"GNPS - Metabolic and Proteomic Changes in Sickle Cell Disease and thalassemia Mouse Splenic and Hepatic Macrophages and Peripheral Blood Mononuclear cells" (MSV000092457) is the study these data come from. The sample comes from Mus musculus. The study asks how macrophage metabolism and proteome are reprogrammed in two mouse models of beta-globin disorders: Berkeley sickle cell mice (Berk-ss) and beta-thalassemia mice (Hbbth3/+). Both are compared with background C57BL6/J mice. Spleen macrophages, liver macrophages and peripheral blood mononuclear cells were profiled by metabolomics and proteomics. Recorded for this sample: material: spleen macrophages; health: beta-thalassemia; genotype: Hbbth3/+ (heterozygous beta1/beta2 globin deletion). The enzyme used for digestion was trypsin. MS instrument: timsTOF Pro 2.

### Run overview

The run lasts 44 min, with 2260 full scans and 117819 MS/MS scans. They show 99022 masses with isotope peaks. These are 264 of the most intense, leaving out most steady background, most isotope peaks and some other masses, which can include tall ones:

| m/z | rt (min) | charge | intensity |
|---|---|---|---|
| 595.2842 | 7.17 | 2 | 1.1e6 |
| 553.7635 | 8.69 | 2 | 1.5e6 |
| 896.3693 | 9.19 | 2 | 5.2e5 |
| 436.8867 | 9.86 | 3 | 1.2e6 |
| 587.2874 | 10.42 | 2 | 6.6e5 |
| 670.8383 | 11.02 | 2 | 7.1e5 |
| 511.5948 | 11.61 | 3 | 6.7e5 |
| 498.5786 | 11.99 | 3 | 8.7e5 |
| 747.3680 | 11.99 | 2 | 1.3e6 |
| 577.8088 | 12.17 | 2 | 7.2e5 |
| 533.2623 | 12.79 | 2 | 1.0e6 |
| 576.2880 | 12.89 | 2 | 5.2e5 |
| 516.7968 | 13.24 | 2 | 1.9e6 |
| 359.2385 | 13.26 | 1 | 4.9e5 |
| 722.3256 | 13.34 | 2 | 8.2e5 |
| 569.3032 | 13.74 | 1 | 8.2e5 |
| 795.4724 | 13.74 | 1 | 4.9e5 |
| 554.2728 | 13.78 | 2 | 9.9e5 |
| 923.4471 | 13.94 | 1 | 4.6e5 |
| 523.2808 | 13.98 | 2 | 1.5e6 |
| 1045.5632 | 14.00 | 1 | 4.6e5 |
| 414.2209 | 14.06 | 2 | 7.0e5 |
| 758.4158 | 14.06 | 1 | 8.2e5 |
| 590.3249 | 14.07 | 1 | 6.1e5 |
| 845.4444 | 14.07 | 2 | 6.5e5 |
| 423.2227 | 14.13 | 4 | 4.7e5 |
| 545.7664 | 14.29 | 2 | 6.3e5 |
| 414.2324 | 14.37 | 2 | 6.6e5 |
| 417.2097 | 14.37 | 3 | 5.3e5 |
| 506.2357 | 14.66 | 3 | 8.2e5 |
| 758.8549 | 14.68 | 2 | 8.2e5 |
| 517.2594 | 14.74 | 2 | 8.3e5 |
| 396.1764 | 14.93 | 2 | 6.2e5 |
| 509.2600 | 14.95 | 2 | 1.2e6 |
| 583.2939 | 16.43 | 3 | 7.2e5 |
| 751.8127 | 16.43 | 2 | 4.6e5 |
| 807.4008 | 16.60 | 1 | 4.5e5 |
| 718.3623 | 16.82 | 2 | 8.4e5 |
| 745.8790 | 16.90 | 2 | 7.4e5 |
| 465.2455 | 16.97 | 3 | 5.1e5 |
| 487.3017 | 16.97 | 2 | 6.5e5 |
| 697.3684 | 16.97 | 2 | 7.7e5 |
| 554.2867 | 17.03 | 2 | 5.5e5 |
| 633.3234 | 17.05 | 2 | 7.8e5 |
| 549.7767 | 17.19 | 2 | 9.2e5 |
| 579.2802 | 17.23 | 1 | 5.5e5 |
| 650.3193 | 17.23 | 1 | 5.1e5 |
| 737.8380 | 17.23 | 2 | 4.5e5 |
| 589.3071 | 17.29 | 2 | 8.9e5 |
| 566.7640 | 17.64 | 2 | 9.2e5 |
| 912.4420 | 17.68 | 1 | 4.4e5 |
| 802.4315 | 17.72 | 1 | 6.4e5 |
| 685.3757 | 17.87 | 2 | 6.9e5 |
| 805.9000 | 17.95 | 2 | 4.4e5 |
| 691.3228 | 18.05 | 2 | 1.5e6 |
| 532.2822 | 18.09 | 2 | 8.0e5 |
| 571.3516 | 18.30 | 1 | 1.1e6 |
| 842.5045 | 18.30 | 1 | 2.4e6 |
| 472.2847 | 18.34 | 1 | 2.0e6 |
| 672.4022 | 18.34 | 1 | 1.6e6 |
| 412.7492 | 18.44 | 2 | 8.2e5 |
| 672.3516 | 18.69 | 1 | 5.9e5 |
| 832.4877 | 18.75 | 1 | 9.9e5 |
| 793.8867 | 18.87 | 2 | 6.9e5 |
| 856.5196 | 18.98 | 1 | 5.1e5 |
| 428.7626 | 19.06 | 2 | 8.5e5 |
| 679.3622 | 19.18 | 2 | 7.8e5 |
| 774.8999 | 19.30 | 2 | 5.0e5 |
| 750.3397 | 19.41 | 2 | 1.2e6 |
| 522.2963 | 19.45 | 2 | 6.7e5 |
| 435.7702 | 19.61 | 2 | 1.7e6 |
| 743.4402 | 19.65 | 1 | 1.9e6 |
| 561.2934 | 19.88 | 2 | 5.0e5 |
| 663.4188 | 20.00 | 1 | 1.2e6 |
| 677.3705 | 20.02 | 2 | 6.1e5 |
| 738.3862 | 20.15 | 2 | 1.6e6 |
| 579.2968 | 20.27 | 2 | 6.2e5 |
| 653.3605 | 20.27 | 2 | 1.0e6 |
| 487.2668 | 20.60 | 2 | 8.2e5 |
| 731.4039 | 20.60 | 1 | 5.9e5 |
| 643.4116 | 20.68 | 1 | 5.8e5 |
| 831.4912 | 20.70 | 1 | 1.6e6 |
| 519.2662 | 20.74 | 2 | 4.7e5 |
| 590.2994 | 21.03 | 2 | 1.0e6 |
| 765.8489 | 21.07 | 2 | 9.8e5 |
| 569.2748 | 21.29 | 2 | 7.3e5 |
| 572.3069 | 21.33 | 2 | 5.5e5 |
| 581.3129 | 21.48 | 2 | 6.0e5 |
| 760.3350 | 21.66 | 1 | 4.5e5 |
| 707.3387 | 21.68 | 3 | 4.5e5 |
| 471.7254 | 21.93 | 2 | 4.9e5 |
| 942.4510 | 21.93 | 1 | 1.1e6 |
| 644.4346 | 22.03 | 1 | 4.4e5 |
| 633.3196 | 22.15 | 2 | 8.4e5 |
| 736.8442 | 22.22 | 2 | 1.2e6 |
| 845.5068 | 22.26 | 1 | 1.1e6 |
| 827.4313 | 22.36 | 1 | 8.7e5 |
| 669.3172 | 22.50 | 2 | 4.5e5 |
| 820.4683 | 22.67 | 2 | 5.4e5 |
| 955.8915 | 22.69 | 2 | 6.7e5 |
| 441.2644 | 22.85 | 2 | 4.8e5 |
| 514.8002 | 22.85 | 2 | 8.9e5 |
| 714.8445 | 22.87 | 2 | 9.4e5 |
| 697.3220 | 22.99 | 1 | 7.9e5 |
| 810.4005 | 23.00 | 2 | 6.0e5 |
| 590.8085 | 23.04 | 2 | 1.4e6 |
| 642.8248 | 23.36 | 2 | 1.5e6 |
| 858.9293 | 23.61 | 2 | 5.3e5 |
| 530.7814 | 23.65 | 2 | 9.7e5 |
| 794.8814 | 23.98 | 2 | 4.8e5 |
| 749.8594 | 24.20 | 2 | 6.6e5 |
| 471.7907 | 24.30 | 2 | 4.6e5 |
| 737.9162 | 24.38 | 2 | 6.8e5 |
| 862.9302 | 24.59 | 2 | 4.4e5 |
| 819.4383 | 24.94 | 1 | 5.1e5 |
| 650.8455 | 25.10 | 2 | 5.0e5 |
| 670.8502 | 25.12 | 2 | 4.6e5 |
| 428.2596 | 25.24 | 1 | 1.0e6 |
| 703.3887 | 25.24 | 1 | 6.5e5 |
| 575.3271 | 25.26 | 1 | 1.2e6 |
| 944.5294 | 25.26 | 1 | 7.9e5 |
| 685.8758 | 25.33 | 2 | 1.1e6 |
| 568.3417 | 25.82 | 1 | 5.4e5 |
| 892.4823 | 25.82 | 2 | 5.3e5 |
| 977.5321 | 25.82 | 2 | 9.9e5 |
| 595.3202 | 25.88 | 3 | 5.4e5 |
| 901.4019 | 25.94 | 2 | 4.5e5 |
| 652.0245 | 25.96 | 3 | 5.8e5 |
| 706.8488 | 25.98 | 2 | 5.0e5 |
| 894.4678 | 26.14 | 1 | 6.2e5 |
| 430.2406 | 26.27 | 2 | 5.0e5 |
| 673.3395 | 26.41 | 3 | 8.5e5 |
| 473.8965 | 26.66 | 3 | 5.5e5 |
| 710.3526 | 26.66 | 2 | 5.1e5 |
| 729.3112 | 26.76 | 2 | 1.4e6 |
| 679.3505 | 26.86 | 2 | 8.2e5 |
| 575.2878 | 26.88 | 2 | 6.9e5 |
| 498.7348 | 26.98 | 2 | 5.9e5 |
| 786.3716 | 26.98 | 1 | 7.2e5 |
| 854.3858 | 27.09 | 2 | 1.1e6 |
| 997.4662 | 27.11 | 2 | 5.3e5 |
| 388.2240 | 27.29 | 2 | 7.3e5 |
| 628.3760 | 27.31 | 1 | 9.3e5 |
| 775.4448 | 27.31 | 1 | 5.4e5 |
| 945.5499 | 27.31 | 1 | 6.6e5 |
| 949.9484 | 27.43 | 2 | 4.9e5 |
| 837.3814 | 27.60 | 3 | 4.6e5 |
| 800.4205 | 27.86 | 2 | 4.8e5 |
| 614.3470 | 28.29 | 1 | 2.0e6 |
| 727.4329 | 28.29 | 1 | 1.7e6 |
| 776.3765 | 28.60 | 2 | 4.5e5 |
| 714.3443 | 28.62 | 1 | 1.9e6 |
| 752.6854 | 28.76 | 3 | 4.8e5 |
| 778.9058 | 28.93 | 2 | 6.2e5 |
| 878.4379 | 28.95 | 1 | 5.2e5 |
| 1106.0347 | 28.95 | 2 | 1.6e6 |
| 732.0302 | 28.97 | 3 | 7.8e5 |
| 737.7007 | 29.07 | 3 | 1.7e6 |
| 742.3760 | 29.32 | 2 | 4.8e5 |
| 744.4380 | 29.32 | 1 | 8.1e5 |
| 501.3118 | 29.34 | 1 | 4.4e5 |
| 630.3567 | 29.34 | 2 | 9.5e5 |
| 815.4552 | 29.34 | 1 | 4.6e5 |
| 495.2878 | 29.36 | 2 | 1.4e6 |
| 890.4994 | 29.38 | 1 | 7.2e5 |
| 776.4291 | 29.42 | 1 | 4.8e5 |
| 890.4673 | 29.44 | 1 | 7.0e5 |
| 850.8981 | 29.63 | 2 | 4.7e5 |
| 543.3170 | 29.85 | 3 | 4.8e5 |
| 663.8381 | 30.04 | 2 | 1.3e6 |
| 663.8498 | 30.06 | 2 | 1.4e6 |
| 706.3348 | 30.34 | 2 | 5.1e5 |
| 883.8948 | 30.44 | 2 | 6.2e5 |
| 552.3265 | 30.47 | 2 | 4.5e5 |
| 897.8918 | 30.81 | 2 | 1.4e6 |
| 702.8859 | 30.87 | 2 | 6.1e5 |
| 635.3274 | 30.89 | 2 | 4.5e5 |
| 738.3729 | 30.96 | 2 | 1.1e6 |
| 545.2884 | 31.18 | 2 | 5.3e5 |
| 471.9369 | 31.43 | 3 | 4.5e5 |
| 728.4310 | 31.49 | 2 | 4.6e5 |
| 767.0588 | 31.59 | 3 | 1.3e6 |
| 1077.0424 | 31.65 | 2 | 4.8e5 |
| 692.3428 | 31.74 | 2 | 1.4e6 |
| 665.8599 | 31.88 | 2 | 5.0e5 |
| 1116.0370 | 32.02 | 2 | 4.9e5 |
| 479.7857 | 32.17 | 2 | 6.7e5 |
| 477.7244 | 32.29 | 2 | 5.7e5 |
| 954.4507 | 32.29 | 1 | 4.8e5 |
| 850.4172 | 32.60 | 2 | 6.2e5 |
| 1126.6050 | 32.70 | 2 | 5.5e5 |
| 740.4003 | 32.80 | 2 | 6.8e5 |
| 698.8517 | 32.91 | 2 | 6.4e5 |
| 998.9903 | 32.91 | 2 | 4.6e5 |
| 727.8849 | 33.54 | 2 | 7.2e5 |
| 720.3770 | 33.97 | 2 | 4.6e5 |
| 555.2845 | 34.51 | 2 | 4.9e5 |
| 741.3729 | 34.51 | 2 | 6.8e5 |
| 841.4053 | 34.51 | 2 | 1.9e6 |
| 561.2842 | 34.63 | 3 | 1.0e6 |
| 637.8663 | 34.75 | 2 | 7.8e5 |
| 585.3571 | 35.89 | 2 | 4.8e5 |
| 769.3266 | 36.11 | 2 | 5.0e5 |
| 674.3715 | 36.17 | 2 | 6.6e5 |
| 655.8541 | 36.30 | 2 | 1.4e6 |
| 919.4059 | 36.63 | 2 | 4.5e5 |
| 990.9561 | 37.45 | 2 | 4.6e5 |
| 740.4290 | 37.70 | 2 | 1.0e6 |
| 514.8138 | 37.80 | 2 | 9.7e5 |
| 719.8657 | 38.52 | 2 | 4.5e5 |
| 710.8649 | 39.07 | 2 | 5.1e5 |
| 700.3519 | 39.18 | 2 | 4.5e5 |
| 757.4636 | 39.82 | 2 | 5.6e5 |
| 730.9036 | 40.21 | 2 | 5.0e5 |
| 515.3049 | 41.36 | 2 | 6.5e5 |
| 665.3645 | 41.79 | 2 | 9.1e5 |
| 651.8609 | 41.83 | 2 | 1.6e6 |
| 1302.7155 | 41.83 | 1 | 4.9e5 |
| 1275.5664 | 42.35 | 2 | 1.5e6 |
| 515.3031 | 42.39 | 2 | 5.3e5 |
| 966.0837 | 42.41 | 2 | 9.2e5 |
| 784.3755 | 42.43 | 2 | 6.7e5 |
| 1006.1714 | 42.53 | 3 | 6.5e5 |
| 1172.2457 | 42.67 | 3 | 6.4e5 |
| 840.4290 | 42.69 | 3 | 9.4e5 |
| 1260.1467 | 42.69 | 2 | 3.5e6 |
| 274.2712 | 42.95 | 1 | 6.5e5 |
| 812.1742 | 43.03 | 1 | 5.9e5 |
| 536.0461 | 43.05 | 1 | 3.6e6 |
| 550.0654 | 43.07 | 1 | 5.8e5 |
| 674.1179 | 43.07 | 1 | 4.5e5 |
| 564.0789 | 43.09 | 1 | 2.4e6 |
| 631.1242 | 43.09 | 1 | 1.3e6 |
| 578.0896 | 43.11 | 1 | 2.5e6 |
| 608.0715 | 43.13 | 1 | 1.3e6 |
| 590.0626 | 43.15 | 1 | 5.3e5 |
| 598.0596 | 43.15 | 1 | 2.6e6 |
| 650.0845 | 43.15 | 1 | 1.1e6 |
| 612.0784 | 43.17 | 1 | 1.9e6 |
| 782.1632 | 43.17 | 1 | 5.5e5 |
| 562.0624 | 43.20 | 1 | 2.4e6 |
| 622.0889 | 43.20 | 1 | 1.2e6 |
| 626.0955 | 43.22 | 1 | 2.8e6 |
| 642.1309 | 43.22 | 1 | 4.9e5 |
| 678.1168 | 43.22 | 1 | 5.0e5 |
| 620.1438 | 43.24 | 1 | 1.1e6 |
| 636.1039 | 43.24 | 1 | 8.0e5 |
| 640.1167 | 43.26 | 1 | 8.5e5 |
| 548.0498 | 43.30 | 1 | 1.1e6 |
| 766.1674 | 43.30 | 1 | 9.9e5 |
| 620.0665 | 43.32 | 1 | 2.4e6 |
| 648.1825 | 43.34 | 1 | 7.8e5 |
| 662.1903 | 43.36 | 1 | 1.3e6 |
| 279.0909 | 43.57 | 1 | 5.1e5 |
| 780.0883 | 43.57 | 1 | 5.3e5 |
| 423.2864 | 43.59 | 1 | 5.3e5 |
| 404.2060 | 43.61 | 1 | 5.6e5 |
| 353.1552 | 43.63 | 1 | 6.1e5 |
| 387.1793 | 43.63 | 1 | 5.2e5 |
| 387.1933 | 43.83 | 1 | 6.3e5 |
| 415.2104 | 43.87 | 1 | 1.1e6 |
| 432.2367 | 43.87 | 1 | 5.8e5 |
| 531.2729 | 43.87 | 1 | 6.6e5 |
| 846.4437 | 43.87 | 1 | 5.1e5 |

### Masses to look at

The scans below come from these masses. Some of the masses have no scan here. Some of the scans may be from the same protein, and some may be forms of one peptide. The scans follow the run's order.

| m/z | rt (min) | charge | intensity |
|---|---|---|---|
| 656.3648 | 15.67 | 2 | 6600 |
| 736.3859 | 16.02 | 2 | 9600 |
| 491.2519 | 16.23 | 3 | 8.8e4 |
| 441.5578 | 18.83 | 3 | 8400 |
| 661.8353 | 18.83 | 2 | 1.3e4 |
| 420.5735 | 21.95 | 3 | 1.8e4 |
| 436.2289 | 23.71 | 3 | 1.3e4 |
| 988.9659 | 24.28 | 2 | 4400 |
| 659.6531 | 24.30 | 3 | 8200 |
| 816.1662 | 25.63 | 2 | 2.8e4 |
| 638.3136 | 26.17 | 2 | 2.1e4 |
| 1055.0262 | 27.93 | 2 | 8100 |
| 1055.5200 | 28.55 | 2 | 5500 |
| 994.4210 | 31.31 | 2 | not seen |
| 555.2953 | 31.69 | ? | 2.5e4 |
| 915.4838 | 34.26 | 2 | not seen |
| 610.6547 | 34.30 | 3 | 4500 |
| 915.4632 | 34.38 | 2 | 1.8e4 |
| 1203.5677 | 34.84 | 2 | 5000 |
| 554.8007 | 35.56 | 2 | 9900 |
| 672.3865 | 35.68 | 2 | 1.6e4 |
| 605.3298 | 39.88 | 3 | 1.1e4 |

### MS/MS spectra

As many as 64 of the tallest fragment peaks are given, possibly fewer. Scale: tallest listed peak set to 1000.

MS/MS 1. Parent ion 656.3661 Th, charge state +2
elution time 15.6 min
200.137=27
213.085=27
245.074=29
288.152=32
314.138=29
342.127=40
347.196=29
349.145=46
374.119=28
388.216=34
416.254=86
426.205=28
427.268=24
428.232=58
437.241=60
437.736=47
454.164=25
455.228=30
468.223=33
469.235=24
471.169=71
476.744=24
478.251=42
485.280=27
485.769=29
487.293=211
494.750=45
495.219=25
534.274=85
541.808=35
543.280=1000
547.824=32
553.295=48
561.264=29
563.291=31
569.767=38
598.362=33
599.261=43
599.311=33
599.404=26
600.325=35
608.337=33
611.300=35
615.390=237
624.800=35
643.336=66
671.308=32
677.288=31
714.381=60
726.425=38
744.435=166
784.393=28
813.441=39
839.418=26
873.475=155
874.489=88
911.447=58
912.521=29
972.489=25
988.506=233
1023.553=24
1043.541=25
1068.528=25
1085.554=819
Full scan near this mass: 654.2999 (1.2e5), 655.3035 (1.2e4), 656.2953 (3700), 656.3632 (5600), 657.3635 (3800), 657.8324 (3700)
Assignment: LIPDEEKAQLR - confident
Matched peaks:
- 200.14: internal-KA
- 213.09: internal-PD
- 245.07: internal-DE
- 342.13: internal-PDE
- 374.12: internal-DEE
- 416.25: y3
- 428.23: y7-H2O^2
- 437.24: y7^2
- 471.17: internal-PDEE
- 487.29: y4
- 494.75: y8^2
- 534.27: y9-H2O^2
- 543.28: y9^2
- 598.36: y5-NH3
- 599.26: internal-PDEEK
- 615.39: y5
- 726.43: y6-H2O
- 744.44: y6
- 873.48: y7
- 988.51: y8
- 1068.53: y9-NH3
- 1085.55: y9

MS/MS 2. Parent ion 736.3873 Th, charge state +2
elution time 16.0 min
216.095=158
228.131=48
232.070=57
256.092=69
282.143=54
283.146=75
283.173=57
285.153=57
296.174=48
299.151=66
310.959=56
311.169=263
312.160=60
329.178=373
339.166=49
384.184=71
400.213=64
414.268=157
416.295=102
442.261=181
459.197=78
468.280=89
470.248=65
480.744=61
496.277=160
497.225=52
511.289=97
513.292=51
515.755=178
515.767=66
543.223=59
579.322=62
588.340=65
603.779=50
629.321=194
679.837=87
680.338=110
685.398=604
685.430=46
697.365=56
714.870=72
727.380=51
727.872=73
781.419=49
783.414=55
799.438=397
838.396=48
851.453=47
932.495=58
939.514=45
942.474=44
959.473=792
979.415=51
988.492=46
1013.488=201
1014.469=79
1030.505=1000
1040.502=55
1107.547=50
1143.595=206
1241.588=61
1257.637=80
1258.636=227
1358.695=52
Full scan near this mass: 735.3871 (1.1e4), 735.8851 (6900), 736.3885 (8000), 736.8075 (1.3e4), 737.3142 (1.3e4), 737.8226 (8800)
Assignment: LTNIAC[Carbamidomethyl]NPGDKLR - confident
Matched peaks:
- 216.10: internal-TN
- 228.13: internal-NI
- 311.17: b3-H2O
- 312.16: b3-NH3
- 329.18: b3
- 414.27: a4
- 416.30: y3
- 442.26: b4
- 459.20: internal-NIAC[Carbamidomethyl]
- 496.28: b5-NH3
- 511.29: internal-PGDKL
- 515.76: y9^2
- 588.34: y5
- 629.32: y11^2
- 679.84: y12^2
- 680.34: y12^2 isotope
- 685.40: y6
- 727.38: parent-H2O^2
- 727.87: parent-NH3^2
- 781.42: y7-H2O
- 799.44: y7
- 959.47: y8
- 1013.49: y9-NH3
- 1030.51: y9
- 1143.60: y10
- 1257.64: y11
- 1358.70: y12

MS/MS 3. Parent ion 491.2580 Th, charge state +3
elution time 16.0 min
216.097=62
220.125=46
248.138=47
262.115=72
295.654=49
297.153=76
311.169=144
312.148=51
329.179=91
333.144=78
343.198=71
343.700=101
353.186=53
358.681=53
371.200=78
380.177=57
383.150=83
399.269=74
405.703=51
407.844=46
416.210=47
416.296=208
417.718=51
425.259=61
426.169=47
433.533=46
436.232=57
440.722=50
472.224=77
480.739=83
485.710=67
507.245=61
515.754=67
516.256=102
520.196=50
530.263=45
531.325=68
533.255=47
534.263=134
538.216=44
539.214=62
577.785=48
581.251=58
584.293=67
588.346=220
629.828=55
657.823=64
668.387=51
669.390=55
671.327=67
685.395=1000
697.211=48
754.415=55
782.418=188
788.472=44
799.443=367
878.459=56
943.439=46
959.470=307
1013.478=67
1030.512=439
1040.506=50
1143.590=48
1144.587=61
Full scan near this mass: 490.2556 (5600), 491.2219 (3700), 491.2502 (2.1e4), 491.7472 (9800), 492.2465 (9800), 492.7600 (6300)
Same neutral mass as scan 2, at another charge and at about the same time. The peaks in common include that scan's y3, y5, y6, y7, y8, y9, y9^2 and y10.
Assignment: LTNIAC[Carbamidomethyl]NPGDKLR - confident
Matched peaks:
- 216.10: internal-TN
- 311.17: b3-H2O
- 329.18: b3
- 343.20: y6^2
- 399.27: y3-NH3
- 416.30: y3
- 507.25: y9-NH3^2
- 515.75: y9^2
- 531.33: y4
- 588.35: y5
- 671.33: y12-NH3^2
- 685.40: y6
- 782.42: y7-NH3
- 799.44: y7
- 959.47: y8
- 1013.48: y9-NH3
- 1030.51: y9
- 1143.59: y10
- 1144.59: y10 isotope

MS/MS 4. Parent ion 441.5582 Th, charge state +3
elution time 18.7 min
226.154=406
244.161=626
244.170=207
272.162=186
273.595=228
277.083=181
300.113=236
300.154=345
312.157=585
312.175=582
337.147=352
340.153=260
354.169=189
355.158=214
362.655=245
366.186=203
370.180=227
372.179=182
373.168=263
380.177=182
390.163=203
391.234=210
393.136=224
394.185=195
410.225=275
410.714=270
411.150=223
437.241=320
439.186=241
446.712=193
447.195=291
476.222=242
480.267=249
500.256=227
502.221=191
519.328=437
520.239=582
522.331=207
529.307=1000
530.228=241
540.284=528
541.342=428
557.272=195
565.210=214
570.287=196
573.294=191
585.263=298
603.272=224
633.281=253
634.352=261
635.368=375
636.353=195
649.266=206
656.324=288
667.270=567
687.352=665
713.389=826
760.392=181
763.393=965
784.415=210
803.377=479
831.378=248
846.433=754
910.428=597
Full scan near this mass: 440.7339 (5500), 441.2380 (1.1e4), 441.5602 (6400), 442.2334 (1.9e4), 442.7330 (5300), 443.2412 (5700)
Assignment: IADLM[Oxidation]EDKFPK - confident
Matched peaks:
- 226.15: y2-H2O
- 244.17: y2
- 272.16: a3
- 300.15: b3
- 391.23: y3
- 446.71: y7-H2O^2
- 519.33: y4
- 634.35: y5
- 763.39: y6
- 846.43: y7-CH4SO
- 910.43: y7

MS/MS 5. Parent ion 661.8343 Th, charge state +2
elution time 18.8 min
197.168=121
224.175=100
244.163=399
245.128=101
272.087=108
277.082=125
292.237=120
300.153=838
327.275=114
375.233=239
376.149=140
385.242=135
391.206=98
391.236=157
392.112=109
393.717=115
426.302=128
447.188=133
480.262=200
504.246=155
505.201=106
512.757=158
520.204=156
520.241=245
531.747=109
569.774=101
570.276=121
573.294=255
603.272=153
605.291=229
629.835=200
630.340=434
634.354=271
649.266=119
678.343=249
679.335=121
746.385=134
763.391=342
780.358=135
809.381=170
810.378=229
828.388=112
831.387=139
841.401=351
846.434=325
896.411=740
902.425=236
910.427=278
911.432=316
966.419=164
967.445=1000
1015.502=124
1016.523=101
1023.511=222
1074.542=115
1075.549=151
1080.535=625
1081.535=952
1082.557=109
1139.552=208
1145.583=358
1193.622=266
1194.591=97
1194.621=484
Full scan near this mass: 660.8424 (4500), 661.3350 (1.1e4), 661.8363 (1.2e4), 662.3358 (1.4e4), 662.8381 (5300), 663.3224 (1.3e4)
The same neutral mass as scan 4, at another charge and at about the same time. The peaks in common include that scan's b3, y2, y3, y5, y6 and y7.
Assignment: IADLM[Oxidation]EDKFPK - confident
Matched peaks:
- 244.16: y2
- 300.15: b3
- 376.15: internal-DLM[Oxidation]
- 391.24: y3
- 392.11: internal-M[Oxidation]ED
- 447.19: internal-ADLM[Oxidation]
- 520.20: internal-M[Oxidation]EDK
- 520.24: internal-EDKF
- 531.75: b9-NH3^2
- 569.77: y9^2
- 570.28: y9^2 isotope
- 573.29: y10-CH4SO^2
- 605.29: y10^2
- 629.84: parent-CH4SO^2
- 634.35: y5
- 763.39: y6
- 846.43: y7-CH4SO
- 910.43: y7
- 911.43: y7 isotope
- 1015.50: b9-CH4SO
- 1023.51: y8
- 1074.54: y9-CH4SO
- 1075.55: y9-CH4SO isotope
- 1145.58: y10-CH4SO

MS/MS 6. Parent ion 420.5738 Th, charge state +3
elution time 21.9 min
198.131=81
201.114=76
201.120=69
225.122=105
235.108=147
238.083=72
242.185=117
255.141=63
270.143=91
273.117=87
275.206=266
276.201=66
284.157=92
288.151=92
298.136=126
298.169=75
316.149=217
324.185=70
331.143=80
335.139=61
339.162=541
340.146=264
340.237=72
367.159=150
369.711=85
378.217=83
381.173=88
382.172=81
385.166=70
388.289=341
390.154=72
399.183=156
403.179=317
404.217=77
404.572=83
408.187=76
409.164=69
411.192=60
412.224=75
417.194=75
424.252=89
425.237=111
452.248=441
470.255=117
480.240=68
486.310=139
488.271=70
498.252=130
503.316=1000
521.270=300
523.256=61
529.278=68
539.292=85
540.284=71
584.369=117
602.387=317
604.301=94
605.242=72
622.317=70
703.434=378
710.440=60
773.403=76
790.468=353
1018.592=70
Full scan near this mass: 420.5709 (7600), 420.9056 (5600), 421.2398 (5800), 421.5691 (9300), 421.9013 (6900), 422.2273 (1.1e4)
Assignment: QIDLSTVDLKK - confident
Matched peaks:
- 225.12: b2-NH3
- 242.19: internal-LK
- 275.21: y2
- 316.15: internal-DLS
- 339.16: b3-H2O
- 340.15: b3-NH3
- 388.29: y3
- 403.18: internal-STVD
- 417.19: internal-DLST
- 452.25: b4-H2O
- 470.26: b4
- 503.32: y4
- 539.29: b5-H2O
- 584.37: y5-H2O
- 602.39: y5
- 703.43: y6
- 790.47: y7
- 1018.59: y9

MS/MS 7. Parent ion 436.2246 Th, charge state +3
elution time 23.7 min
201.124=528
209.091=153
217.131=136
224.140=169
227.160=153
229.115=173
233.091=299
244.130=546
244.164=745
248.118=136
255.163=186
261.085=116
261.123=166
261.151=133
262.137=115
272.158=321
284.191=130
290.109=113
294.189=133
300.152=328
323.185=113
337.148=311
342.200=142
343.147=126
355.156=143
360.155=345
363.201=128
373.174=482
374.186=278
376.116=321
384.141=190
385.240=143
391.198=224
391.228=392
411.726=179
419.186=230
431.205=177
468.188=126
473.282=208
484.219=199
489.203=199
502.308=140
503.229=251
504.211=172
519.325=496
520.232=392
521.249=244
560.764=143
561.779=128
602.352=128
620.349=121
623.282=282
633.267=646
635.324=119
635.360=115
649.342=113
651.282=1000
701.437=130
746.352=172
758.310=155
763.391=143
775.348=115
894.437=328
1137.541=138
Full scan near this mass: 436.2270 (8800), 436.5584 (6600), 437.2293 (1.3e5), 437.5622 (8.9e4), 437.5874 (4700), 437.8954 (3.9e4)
Relative to scan 4, this peptide measures about 16.00 Da lighter. Shared peaks include that scan's b3, y2, y3, y4 and y6. Moved by the same mass: that scan's y7 to 894.44.
Assignment: IADLMEDKFPK - confident
Matched peaks:
- 244.16: y2
- 272.16: a3
- 300.15: b3
- 391.23: y3
- 502.31: y4-NH3
- 519.33: y4
- 561.78: y9^2
- 746.35: y6-NH3
- 763.39: y6
- 894.44: y7

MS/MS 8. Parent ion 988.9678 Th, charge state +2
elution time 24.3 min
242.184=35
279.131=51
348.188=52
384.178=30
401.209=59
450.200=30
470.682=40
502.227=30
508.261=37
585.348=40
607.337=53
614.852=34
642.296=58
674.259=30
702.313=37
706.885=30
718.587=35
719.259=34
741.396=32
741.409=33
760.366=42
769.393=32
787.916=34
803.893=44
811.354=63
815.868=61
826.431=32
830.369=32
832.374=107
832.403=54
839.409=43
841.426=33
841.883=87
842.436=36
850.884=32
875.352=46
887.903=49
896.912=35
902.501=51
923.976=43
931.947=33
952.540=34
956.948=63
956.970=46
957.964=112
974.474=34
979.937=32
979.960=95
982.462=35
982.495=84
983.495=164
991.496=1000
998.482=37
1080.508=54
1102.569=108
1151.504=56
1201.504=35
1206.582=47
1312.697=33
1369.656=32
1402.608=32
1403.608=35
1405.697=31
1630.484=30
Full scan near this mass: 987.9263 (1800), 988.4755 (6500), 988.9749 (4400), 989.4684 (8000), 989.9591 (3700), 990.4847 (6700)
Assignment: YIANLGHGLYPDM[Oxidation]DPER - fairly confident
Matched peaks:
- 348.19: b3
- 401.21: y3
- 741.40: a7
- 769.39: b7
- 811.35: y7-CH4SO
- 826.43: b8
- 841.88: y15-H2O^2
- 850.88: y15^2
- 875.35: y7
- 979.96: parent-H2O^2
- 1102.57: b10
- 1151.50: y9
- 1402.61: y12
- 1403.61: y12 isotope

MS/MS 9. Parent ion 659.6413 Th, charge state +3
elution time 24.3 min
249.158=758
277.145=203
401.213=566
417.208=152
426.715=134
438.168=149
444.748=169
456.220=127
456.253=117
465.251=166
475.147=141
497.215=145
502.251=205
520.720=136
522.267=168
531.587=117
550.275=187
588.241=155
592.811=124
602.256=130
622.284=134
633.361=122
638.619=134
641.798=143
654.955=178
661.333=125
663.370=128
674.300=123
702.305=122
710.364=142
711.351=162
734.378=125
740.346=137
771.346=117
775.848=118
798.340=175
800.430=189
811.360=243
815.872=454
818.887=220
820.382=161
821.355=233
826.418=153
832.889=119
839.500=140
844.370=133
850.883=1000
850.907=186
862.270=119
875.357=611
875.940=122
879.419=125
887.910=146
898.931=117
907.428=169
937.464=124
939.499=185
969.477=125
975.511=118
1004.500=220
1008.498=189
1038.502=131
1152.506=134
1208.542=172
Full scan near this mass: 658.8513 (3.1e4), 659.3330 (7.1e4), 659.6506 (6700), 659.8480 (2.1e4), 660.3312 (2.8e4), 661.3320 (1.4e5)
Same neutral mass as scan 8, at another charge and at about the same time. Shared peaks include that scan's b8, y3, y7 and y15^2.
Assignment: YIANLGHGLYPDM[Oxidation]DPER - fairly confident
Matched peaks:
- 249.16: a2
- 401.21: y3
- 475.15: internal-PDM[Oxidation]D
- 811.36: y7-CH4SO
- 818.89: y15-CH4SO^2
- 826.42: b8
- 850.88: y15^2
- 875.36: y7
- 907.43: y16^2
- 939.50: b9
- 1208.54: y10

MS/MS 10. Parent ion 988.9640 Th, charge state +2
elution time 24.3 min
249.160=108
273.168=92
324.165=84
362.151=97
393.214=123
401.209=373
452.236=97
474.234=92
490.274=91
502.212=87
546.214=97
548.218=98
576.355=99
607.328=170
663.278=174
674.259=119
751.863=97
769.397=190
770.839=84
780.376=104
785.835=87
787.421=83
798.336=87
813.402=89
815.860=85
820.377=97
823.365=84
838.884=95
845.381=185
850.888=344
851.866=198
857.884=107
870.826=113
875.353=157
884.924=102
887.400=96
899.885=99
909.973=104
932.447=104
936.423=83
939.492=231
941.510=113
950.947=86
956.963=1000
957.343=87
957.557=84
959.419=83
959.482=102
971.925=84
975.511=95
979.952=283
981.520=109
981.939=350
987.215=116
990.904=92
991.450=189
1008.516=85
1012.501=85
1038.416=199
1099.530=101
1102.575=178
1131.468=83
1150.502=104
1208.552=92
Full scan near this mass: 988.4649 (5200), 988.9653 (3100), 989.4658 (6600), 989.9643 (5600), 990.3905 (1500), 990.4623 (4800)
Same precursor as scan 8 and at about the same time. The peaks in common include scan 8's b7, b10, y3, y7 and y15^2.
Assignment: YIANLGHGLYPDM[Oxidation]DPER - fairly confident
Matched peaks:
- 249.16: a2
- 401.21: y3
- 663.28: y5
- 769.40: b7
- 850.89: y15^2
- 875.35: y7
- 939.49: b9
- 956.96: parent-CH4SO^2
- 979.95: parent-H2O^2
- 1038.42: y8
- 1102.58: b10

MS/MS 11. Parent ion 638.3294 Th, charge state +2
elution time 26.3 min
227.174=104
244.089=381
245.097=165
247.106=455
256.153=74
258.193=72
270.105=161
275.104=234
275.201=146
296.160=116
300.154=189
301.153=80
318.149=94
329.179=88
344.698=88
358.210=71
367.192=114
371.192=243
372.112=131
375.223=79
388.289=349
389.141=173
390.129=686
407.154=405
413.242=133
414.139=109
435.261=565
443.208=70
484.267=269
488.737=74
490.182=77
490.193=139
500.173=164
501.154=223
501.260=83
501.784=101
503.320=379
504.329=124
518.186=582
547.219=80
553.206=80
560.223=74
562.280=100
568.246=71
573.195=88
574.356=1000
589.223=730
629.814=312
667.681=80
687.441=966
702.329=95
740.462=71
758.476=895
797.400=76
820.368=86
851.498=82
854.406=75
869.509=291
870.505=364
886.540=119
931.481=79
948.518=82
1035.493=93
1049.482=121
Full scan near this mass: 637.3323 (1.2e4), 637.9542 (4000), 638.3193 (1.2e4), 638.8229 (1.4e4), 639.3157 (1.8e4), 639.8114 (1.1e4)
Assignment: [Glu->pyro-Glu]-EYDQALADLKK - leaning
Matched peaks:
- 247.11: a2
- 275.10: b2
- 300.15: internal-LAD
- 371.19: internal-ALAD
- 372.11: b3-H2O
- 388.29: y3
- 390.13: b3
- 407.15: internal-YDQ
- 413.24: internal-LADL
- 435.26: y8-NH3^2
- 490.19: a4
- 500.17: b4-H2O
- 501.15: b4-NH3
- 503.32: y4
- 518.19: b4
- 574.36: y5
- 589.22: b5
- 629.81: parent-NH3^2
- 687.44: y6
- 740.46: y7-H2O
- 758.48: y7
- 869.51: y8-NH3
- 886.54: y8

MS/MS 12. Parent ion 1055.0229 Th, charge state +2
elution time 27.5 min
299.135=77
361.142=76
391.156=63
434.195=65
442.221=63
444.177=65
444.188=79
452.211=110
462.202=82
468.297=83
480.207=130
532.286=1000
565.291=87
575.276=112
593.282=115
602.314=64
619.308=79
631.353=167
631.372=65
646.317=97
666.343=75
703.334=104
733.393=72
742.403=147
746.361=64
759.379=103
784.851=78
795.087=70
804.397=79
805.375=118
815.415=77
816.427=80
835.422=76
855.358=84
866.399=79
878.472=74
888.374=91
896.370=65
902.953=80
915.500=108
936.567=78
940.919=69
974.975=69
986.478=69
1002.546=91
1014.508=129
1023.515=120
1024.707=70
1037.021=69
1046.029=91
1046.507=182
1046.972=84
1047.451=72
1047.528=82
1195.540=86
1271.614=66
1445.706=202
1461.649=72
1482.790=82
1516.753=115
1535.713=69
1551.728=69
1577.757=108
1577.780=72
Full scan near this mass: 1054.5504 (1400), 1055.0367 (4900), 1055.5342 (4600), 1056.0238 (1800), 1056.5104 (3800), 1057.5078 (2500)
Assignment: ATGSYIAGTNGNSNGLVPM[Oxidation]LR - fairly confident
Matched peaks:
- 299.14: b4-H2O
- 452.21: a5
- 462.20: b5-H2O
- 480.21: b5
- 532.29: y4
- 565.29: a6
- 575.28: b6-H2O
- 593.28: b6
- 631.35: y5
- 646.32: b7-H2O
- 703.33: b8-H2O
- 804.40: b9-H2O
- 815.42: y16^2
- 915.50: y8
- 1002.55: y9
- 1046.03: parent-H2O^2
- 1046.51: parent-NH3^2
- 1445.71: y14
- 1461.65: b16-NH3
- 1516.75: y15
- 1577.76: b17

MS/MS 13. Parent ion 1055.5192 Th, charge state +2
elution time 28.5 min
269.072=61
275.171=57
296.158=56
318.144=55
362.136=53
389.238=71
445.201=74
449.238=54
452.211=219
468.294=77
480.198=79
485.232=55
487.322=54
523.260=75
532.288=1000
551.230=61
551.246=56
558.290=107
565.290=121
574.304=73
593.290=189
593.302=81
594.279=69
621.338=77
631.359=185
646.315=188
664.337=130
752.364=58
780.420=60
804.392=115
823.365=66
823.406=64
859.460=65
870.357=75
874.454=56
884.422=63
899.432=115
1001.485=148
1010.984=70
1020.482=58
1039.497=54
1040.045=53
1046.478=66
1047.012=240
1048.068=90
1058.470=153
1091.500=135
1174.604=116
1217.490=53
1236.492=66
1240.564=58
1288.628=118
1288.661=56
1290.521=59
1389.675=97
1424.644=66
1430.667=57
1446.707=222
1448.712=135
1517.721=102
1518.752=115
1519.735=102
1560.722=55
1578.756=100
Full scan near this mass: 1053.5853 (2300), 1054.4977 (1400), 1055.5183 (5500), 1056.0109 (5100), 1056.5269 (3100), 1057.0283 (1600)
Compared with scan 12, this peptide measures about 0.99 Da heavier. Shared peaks include that scan's b6, y4 and y5. Shifted by that mass: that scan's b17 to 1578.76, y14 to 1446.71, y15 to 1517.72.
Assignment: ATGSYIAGTNGNSN[Deamidated]GLVPM[Oxidation]LR - tentative / ATGSYIAGTNGN[Deamidated]SNGLVPM[Oxidation]LR - doubtful / ATGSYIAGTN[Deamidated]GNSNGLVPM[Oxidation]LR - doubtful
Matched peaks, taking the likeliest candidate:
- 468.29: y4-CH4SO
- 532.29: y4
- 593.29: b6
- 631.36: y5
- 646.32: b7-H2O
- 664.34: b7
- 804.39: b9-H2O
- 1010.98: y20-H2O^2
- 1047.01: parent-NH3^2
- 1174.60: y11
- 1288.63: y12
- 1389.68: y13
- 1446.71: y14
- 1517.72: y15
- 1560.72: b17-H2O
- 1578.76: b17

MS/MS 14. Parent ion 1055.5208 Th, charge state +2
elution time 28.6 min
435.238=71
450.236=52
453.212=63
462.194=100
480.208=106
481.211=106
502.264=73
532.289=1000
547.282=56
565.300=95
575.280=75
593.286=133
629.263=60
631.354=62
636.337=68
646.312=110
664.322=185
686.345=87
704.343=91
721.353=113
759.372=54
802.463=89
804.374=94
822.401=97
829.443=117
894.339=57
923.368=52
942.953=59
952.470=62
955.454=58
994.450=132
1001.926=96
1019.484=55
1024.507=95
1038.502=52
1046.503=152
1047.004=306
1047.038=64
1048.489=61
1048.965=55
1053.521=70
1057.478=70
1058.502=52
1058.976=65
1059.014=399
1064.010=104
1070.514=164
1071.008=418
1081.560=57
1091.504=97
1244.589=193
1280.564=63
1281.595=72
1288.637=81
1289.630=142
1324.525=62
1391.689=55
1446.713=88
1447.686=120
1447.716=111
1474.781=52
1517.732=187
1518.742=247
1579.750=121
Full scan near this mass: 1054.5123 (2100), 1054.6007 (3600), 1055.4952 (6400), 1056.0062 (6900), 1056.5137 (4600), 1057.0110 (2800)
Relative to scan 12, the neutral mass is about 1.00 Da heavier. Shared peaks include that scan's b5, b6, y4 and y5. Shifted by that mass: scan 12's y14 to 1446.71, y15 to 1517.73.
Assignment: ATGSYIAGTN[Deamidated]GNSNGLVPM[Oxidation]LR - tentative / ATGSYIAGTNGNSN[Deamidated]GLVPM[Oxidation]LR - doubtful / ATGSYIAGTNGN[Deamidated]SNGLVPM[Oxidation]LR - doubtful
Matched peaks, taking the likeliest candidate:
- 435.24: y3
- 462.19: b5-H2O
- 480.21: b5
- 532.29: y4
- 565.30: a6
- 575.28: b6-H2O
- 593.29: b6
- 631.35: y5
- 636.34: a7
- 646.31: b7-H2O
- 664.32: b7
- 686.35: y13-H2O^2
- 721.35: b8
- 759.37: y15^2
- 804.37: b9-H2O
- 822.40: b9
- 994.45: b11
- 1046.50: parent-H2O^2
- 1047.00: parent-NH3^2
- 1288.64: y12
- 1446.71: y14
- 1447.72: y14 isotope
- 1517.73: y15
- 1518.74: y15 isotope

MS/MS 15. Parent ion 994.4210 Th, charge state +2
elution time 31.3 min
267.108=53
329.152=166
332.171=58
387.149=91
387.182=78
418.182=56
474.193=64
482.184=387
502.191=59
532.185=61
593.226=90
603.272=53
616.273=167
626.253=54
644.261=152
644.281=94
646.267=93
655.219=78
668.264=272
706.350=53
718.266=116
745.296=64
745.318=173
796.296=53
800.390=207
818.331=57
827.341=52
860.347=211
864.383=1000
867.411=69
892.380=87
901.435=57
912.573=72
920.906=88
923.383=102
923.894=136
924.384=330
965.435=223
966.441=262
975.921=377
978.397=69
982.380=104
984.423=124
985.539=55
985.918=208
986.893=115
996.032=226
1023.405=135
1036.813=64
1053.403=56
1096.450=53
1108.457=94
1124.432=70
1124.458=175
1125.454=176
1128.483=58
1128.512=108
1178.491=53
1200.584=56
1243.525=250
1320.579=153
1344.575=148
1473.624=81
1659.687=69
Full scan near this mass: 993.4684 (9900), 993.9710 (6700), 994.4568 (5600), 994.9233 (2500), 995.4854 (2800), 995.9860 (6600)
Assignment: AAWGEETDYTPVWC[Carbamidomethyl]M[Oxidation]R - confident
Matched peaks:
- 482.18: y3
- 502.19: internal-WGEE
- 593.23: internal-VWC[Carbamidomethyl]M[Oxidation]
- 616.27: a6
- 626.25: b6-H2O
- 644.26: b6
- 668.26: y4
- 745.32: b7
- 800.39: y6-CH4SO
- 860.35: b8
- 864.38: y6
- 901.44: y7-CH4SO
- 923.38: y14^2
- 965.44: y7
- 966.44: y7 isotope
- 985.92: parent-NH3^2
- 1023.41: b9
- 1124.46: b10
- 1125.45: b10 isotope
- 1128.48: y8
- 1243.53: y9
- 1320.58: b12
- 1344.58: y10
- 1473.62: y11
- 1659.69: y13

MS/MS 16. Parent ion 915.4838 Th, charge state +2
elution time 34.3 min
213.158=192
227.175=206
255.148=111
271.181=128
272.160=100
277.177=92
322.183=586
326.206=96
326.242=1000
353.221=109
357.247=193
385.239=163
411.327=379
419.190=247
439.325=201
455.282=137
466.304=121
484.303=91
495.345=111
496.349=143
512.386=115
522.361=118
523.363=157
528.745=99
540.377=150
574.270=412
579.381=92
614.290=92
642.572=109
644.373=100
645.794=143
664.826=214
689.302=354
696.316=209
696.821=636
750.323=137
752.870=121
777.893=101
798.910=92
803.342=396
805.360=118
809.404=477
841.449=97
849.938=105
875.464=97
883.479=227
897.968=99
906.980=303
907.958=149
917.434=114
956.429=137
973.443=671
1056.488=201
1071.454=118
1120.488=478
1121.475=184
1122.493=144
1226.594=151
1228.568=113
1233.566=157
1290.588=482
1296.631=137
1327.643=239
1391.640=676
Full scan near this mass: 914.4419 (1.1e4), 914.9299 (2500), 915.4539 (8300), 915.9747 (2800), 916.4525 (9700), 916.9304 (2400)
Assignment: IVLLTGLM[Oxidation]GINDHDFR - confident
Matched peaks:
- 213.16: b2
- 227.18: internal-LL
- 272.16: internal-LTG
- 322.18: y2
- 326.24: b3
- 439.33: b4
- 522.36: b5-H2O
- 540.38: b5
- 574.27: y4
- 579.38: b6-H2O
- 645.79: y11^2
- 689.30: y5
- 696.32: y12^2
- 752.87: y13^2
- 803.34: y6
- 809.40: y14^2
- 849.94: y15-H2O^2
- 883.48: parent-CH4SO^2
- 906.98: parent-NH3^2
- 956.43: y8-NH3
- 973.44: y8
- 1056.49: y9-CH4SO
- 1120.49: y9
- 1226.59: y11-CH4SO
- 1233.57: y10
- 1290.59: y11
- 1391.64: y12

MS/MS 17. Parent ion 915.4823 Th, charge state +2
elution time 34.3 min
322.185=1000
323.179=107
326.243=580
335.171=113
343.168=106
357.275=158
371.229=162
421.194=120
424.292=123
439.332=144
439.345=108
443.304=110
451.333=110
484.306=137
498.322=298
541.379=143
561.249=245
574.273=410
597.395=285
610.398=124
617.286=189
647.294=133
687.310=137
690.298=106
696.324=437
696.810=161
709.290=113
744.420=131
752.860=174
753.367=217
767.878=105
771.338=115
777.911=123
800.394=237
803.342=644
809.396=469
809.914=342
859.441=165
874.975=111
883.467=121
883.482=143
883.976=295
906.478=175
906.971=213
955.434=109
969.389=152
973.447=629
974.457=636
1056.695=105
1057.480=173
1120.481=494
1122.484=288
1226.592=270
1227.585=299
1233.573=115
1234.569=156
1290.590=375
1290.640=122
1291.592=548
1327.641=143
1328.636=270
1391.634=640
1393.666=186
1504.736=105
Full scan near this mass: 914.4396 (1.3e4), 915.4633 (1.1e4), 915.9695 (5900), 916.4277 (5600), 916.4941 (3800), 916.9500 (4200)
The same precursor as scan 16 and at about the same time. Shared peaks include that scan's y8, y9, y10, y11, y12, y12^2, y13^2 and y14^2.
Assignment: IVLLTGLM[Oxidation]GINDHDFR - confident
Matched peaks:
- 322.19: y2
- 326.24: b3
- 439.33: b4
- 574.27: y4
- 597.40: b6
- 617.29: y10^2
- 687.31: y12-H2O^2
- 696.32: y12^2
- 752.86: y13^2
- 753.37: y13^2 isotope
- 800.39: y14-H2O^2
- 803.34: y6
- 809.40: y14^2
- 883.48: parent-CH4SO^2
- 883.98: parent-CH4SO^2 isotope
- 906.48: parent-H2O^2
- 906.97: parent-NH3^2
- 955.43: y8-H2O
- 973.45: y8
- 974.46: y8 isotope
- 1120.48: y9
- 1226.59: y11-CH4SO
- 1227.59: y11-CH4SO isotope
- 1233.57: y10
- 1234.57: y10 isotope
- 1290.59: y11
- 1291.59: y11 isotope
- 1327.64: y12-CH4SO
- 1391.63: y12
- 1504.74: y13

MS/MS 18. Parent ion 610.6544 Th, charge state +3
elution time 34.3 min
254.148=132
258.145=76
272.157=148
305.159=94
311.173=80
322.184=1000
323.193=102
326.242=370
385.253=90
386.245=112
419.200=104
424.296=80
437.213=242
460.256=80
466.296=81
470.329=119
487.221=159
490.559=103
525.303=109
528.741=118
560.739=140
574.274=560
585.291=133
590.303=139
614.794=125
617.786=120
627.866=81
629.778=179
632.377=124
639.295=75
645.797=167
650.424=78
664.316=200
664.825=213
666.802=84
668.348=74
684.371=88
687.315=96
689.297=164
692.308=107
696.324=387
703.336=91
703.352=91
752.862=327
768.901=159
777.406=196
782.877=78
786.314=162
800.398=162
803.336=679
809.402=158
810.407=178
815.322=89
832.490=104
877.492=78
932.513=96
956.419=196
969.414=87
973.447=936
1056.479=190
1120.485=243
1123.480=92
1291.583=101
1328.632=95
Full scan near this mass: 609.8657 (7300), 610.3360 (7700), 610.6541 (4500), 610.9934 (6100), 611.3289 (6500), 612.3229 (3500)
Same neutral mass as scan 17, at another charge and at about the same time. The peaks in common include that scan's y2, y4, y6, y8, y9, y12^2, y13^2 and y14^2.
Assignment: IVLLTGLM[Oxidation]GINDHDFR - confident
Matched peaks:
- 305.16: y2-NH3
- 322.18: y2
- 326.24: b3
- 419.20: y3-H2O
- 437.21: y3
- 487.22: y8^2
- 528.74: y9-CH4SO^2
- 560.74: y9^2
- 574.27: y4
- 645.80: y11^2
- 664.32: y12-CH4SO^2
- 687.32: y12-H2O^2
- 689.30: y5
- 696.32: y12^2
- 752.86: y13^2
- 777.41: y14-CH4SO^2
- 786.31: y6-NH3
- 800.40: y14-H2O^2
- 803.34: y6
- 809.40: y14^2
- 956.42: y8-NH3
- 973.45: y8
- 1056.48: y9-CH4SO
- 1120.49: y9

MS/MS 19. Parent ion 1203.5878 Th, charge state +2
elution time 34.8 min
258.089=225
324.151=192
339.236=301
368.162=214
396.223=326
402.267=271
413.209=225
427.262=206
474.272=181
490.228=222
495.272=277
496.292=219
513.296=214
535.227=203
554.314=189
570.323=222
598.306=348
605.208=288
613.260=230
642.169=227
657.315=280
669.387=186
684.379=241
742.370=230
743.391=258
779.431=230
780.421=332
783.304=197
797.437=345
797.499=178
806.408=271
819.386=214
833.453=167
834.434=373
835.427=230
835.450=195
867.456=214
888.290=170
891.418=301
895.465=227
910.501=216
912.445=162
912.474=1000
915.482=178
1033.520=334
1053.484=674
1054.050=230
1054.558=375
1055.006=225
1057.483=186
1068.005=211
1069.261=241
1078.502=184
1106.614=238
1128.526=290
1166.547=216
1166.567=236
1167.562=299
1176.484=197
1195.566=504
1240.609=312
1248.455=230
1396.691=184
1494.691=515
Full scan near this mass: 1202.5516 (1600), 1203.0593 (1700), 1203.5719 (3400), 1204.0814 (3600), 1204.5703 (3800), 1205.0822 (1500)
Assignment: AVTLQGNLDPC[Carbamidomethyl]ALYASEEEIGR - fairly confident
Matched peaks:
- 474.27: y4
- 513.30: b5
- 570.32: b6
- 684.38: b7
- 779.43: b8-H2O
- 780.42: b8-NH3
- 797.44: b8
- 819.39: y7
- 895.47: b9-NH3
- 912.47: b9
- 1053.48: y9
- 1068.01: y19^2
- 1166.57: y10
- 1167.56: y10 isotope
- 1240.61: b12
- 1494.69: y13

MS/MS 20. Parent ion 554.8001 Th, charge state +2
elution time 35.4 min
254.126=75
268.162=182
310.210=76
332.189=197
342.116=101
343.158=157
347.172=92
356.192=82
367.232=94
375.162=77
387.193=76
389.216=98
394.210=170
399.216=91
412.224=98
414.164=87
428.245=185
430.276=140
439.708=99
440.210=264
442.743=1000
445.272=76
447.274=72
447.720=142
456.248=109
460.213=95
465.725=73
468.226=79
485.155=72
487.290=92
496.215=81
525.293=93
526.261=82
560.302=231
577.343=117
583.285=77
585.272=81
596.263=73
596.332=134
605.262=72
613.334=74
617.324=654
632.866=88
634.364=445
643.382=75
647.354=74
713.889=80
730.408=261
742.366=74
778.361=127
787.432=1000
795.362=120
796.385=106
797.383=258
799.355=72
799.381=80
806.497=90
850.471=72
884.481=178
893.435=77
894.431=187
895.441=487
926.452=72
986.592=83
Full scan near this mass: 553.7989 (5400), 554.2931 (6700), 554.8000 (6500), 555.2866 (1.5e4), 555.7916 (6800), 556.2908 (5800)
Assignment: [Gln->pyro-Glu]-QIPGLGDIANK - confident
Matched peaks:
- 332.19: y3
- 343.16: internal-GLGD
- 428.25: y4-NH3
- 440.21: internal-PGLGD
- 442.74: y9^2
- 445.27: y4
- 560.30: y5
- 617.32: y6
- 730.41: y7
- 787.43: y8
- 884.48: y9

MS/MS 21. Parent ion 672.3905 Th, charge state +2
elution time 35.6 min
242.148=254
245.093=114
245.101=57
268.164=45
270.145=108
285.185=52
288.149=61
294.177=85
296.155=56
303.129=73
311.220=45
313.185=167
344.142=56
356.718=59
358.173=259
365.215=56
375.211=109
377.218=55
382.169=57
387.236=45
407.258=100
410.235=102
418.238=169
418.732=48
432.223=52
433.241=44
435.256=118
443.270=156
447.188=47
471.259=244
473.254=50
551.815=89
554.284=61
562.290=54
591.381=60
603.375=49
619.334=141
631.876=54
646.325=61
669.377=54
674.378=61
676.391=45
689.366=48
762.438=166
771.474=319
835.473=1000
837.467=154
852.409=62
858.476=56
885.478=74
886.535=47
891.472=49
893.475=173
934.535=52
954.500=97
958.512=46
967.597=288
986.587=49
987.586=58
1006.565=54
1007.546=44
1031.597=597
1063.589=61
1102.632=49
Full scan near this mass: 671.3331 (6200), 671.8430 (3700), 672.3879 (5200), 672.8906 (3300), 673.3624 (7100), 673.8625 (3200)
Assignment: AGLAPVPM[Oxidation]IIFAK - confident
Matched peaks:
- 242.15: b3
- 268.16: internal-APV
- 294.18: internal-PVP
- 313.19: b4
- 365.22: y3
- 410.24: b5
- 418.24: y7^2
- 471.26: internal-PM[Oxidation]II
- 551.82: y10^2
- 591.38: y5
- 689.37: internal-PM[Oxidation]IIFA
- 771.47: y7-CH4SO
- 835.47: y7
- 934.54: y8
- 967.60: y9-CH4SO
- 1031.60: y9
- 1102.63: y10

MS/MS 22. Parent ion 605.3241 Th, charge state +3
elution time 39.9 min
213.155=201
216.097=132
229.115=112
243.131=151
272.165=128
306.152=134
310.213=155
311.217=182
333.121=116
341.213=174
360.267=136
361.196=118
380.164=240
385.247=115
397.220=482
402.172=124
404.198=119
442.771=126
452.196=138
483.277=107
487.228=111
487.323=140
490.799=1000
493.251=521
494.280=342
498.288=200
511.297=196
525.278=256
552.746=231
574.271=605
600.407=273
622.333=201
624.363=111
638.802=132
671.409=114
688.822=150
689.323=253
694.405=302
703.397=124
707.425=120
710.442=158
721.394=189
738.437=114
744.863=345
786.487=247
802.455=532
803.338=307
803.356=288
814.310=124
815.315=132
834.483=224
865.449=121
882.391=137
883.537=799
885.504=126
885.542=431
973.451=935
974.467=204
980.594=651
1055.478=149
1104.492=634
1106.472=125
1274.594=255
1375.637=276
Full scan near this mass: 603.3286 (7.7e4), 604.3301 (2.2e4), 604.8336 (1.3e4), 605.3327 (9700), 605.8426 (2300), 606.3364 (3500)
Against scan 18, the neutral mass is about 15.99 Da lighter. Shared peaks include scan 18's y4, y6, y8 and y8^2. Shifted by that mass, divided by the ion's charge: that scan's y9 to 1104.49, y9^2 to 552.75, y13^2 to 744.86.
Assignment: IVLLTGLMGINDHDFR - fairly confident
Matched peaks:
- 385.25: internal-LLTG
- 402.17: y6^2
- 487.23: y8^2
- 552.75: y9^2
- 574.27: y4
- 744.86: y13^2
- 803.34: y6
- 973.45: y8
- 1104.49: y9
- 1274.59: y11
- 1375.64: y12

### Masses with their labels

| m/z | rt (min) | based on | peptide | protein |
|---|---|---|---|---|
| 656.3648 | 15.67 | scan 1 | LIPDEEKAQLR | Pyhin1 |
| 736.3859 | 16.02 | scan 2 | LTNIAC[Carbamidomethyl]NPGDKLR | Pyhin1 (or a close relative) |
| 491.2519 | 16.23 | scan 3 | LTNIAC[Carbamidomethyl]NPGDKLR | Pyhin1 (or a close relative) |
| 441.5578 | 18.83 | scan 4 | IADLM[Oxidation]EDKFPK | Pyhin1 (or a close relative) |
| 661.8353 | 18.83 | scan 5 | IADLM[Oxidation]EDKFPK | Pyhin1 (or a close relative) |
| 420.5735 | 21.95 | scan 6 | QIDLSTVDLKK | Manf |
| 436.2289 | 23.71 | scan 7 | IADLMEDKFPK | Pyhin1 (or a close relative) |
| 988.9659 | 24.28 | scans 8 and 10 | YIANLGHGLYPDM[Oxidation]DPER | Urod |
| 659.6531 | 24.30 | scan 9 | YIANLGHGLYPDM[Oxidation]DPER | Urod |
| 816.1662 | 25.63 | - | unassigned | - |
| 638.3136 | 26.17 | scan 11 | [Glu->pyro-Glu]-EYDQALADLKK (uncertain) | Ppid, if the peptide is right |
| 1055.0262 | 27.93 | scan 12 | ATGSYIAGTNGNSNGLVPM[Oxidation]LR | Rrm1 |
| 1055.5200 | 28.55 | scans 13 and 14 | ATGSYIAGTNGNSN[Deamidated]GLVPM[Oxidation]LR (uncertain) | Rrm1, if the peptide is right |
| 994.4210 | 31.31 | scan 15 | AAWGEETDYTPVWC[Carbamidomethyl]M[Oxidation]R | Urod |
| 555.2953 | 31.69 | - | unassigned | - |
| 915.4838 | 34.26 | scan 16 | IVLLTGLM[Oxidation]GINDHDFR | Pyhin1 (or a close relative) |
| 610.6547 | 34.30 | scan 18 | IVLLTGLM[Oxidation]GINDHDFR | Pyhin1 (or a close relative) |
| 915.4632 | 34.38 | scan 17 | IVLLTGLM[Oxidation]GINDHDFR | Pyhin1 (or a close relative) |
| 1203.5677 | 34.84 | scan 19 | AVTLQGNLDPC[Carbamidomethyl]ALYASEEEIGR | Urod |
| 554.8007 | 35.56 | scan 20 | [Gln->pyro-Glu]-QIPGLGDIANK | Pyhin1 (or a close relative) |
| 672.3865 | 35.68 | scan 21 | AGLAPVPM[Oxidation]IIFAK | Urod |
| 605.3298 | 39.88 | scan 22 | IVLLTGLMGINDHDFR | Pyhin1 (or a close relative) |

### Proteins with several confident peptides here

- Scans 1, 2, 3, 4, 5, 7, 16, 17, 18, 20 and 22: 5 peptides of Pyrin and HIN domain-containing protein 1 (Pyhin1, Q8BV49). These scans cover residues 8-23, 47-57, 70-80, 378-390 and 396-406 of its 420 residues. 4 of the peptides could also come from a close relative.
- Scans 8, 9, 10, 15, 19 and 21: 4 peptides of Uroporphyrinogen decarboxylase (Urod, P70697). These scans cover residues 22-37, 251-263, 298-319 and 333-349 of its 367 residues.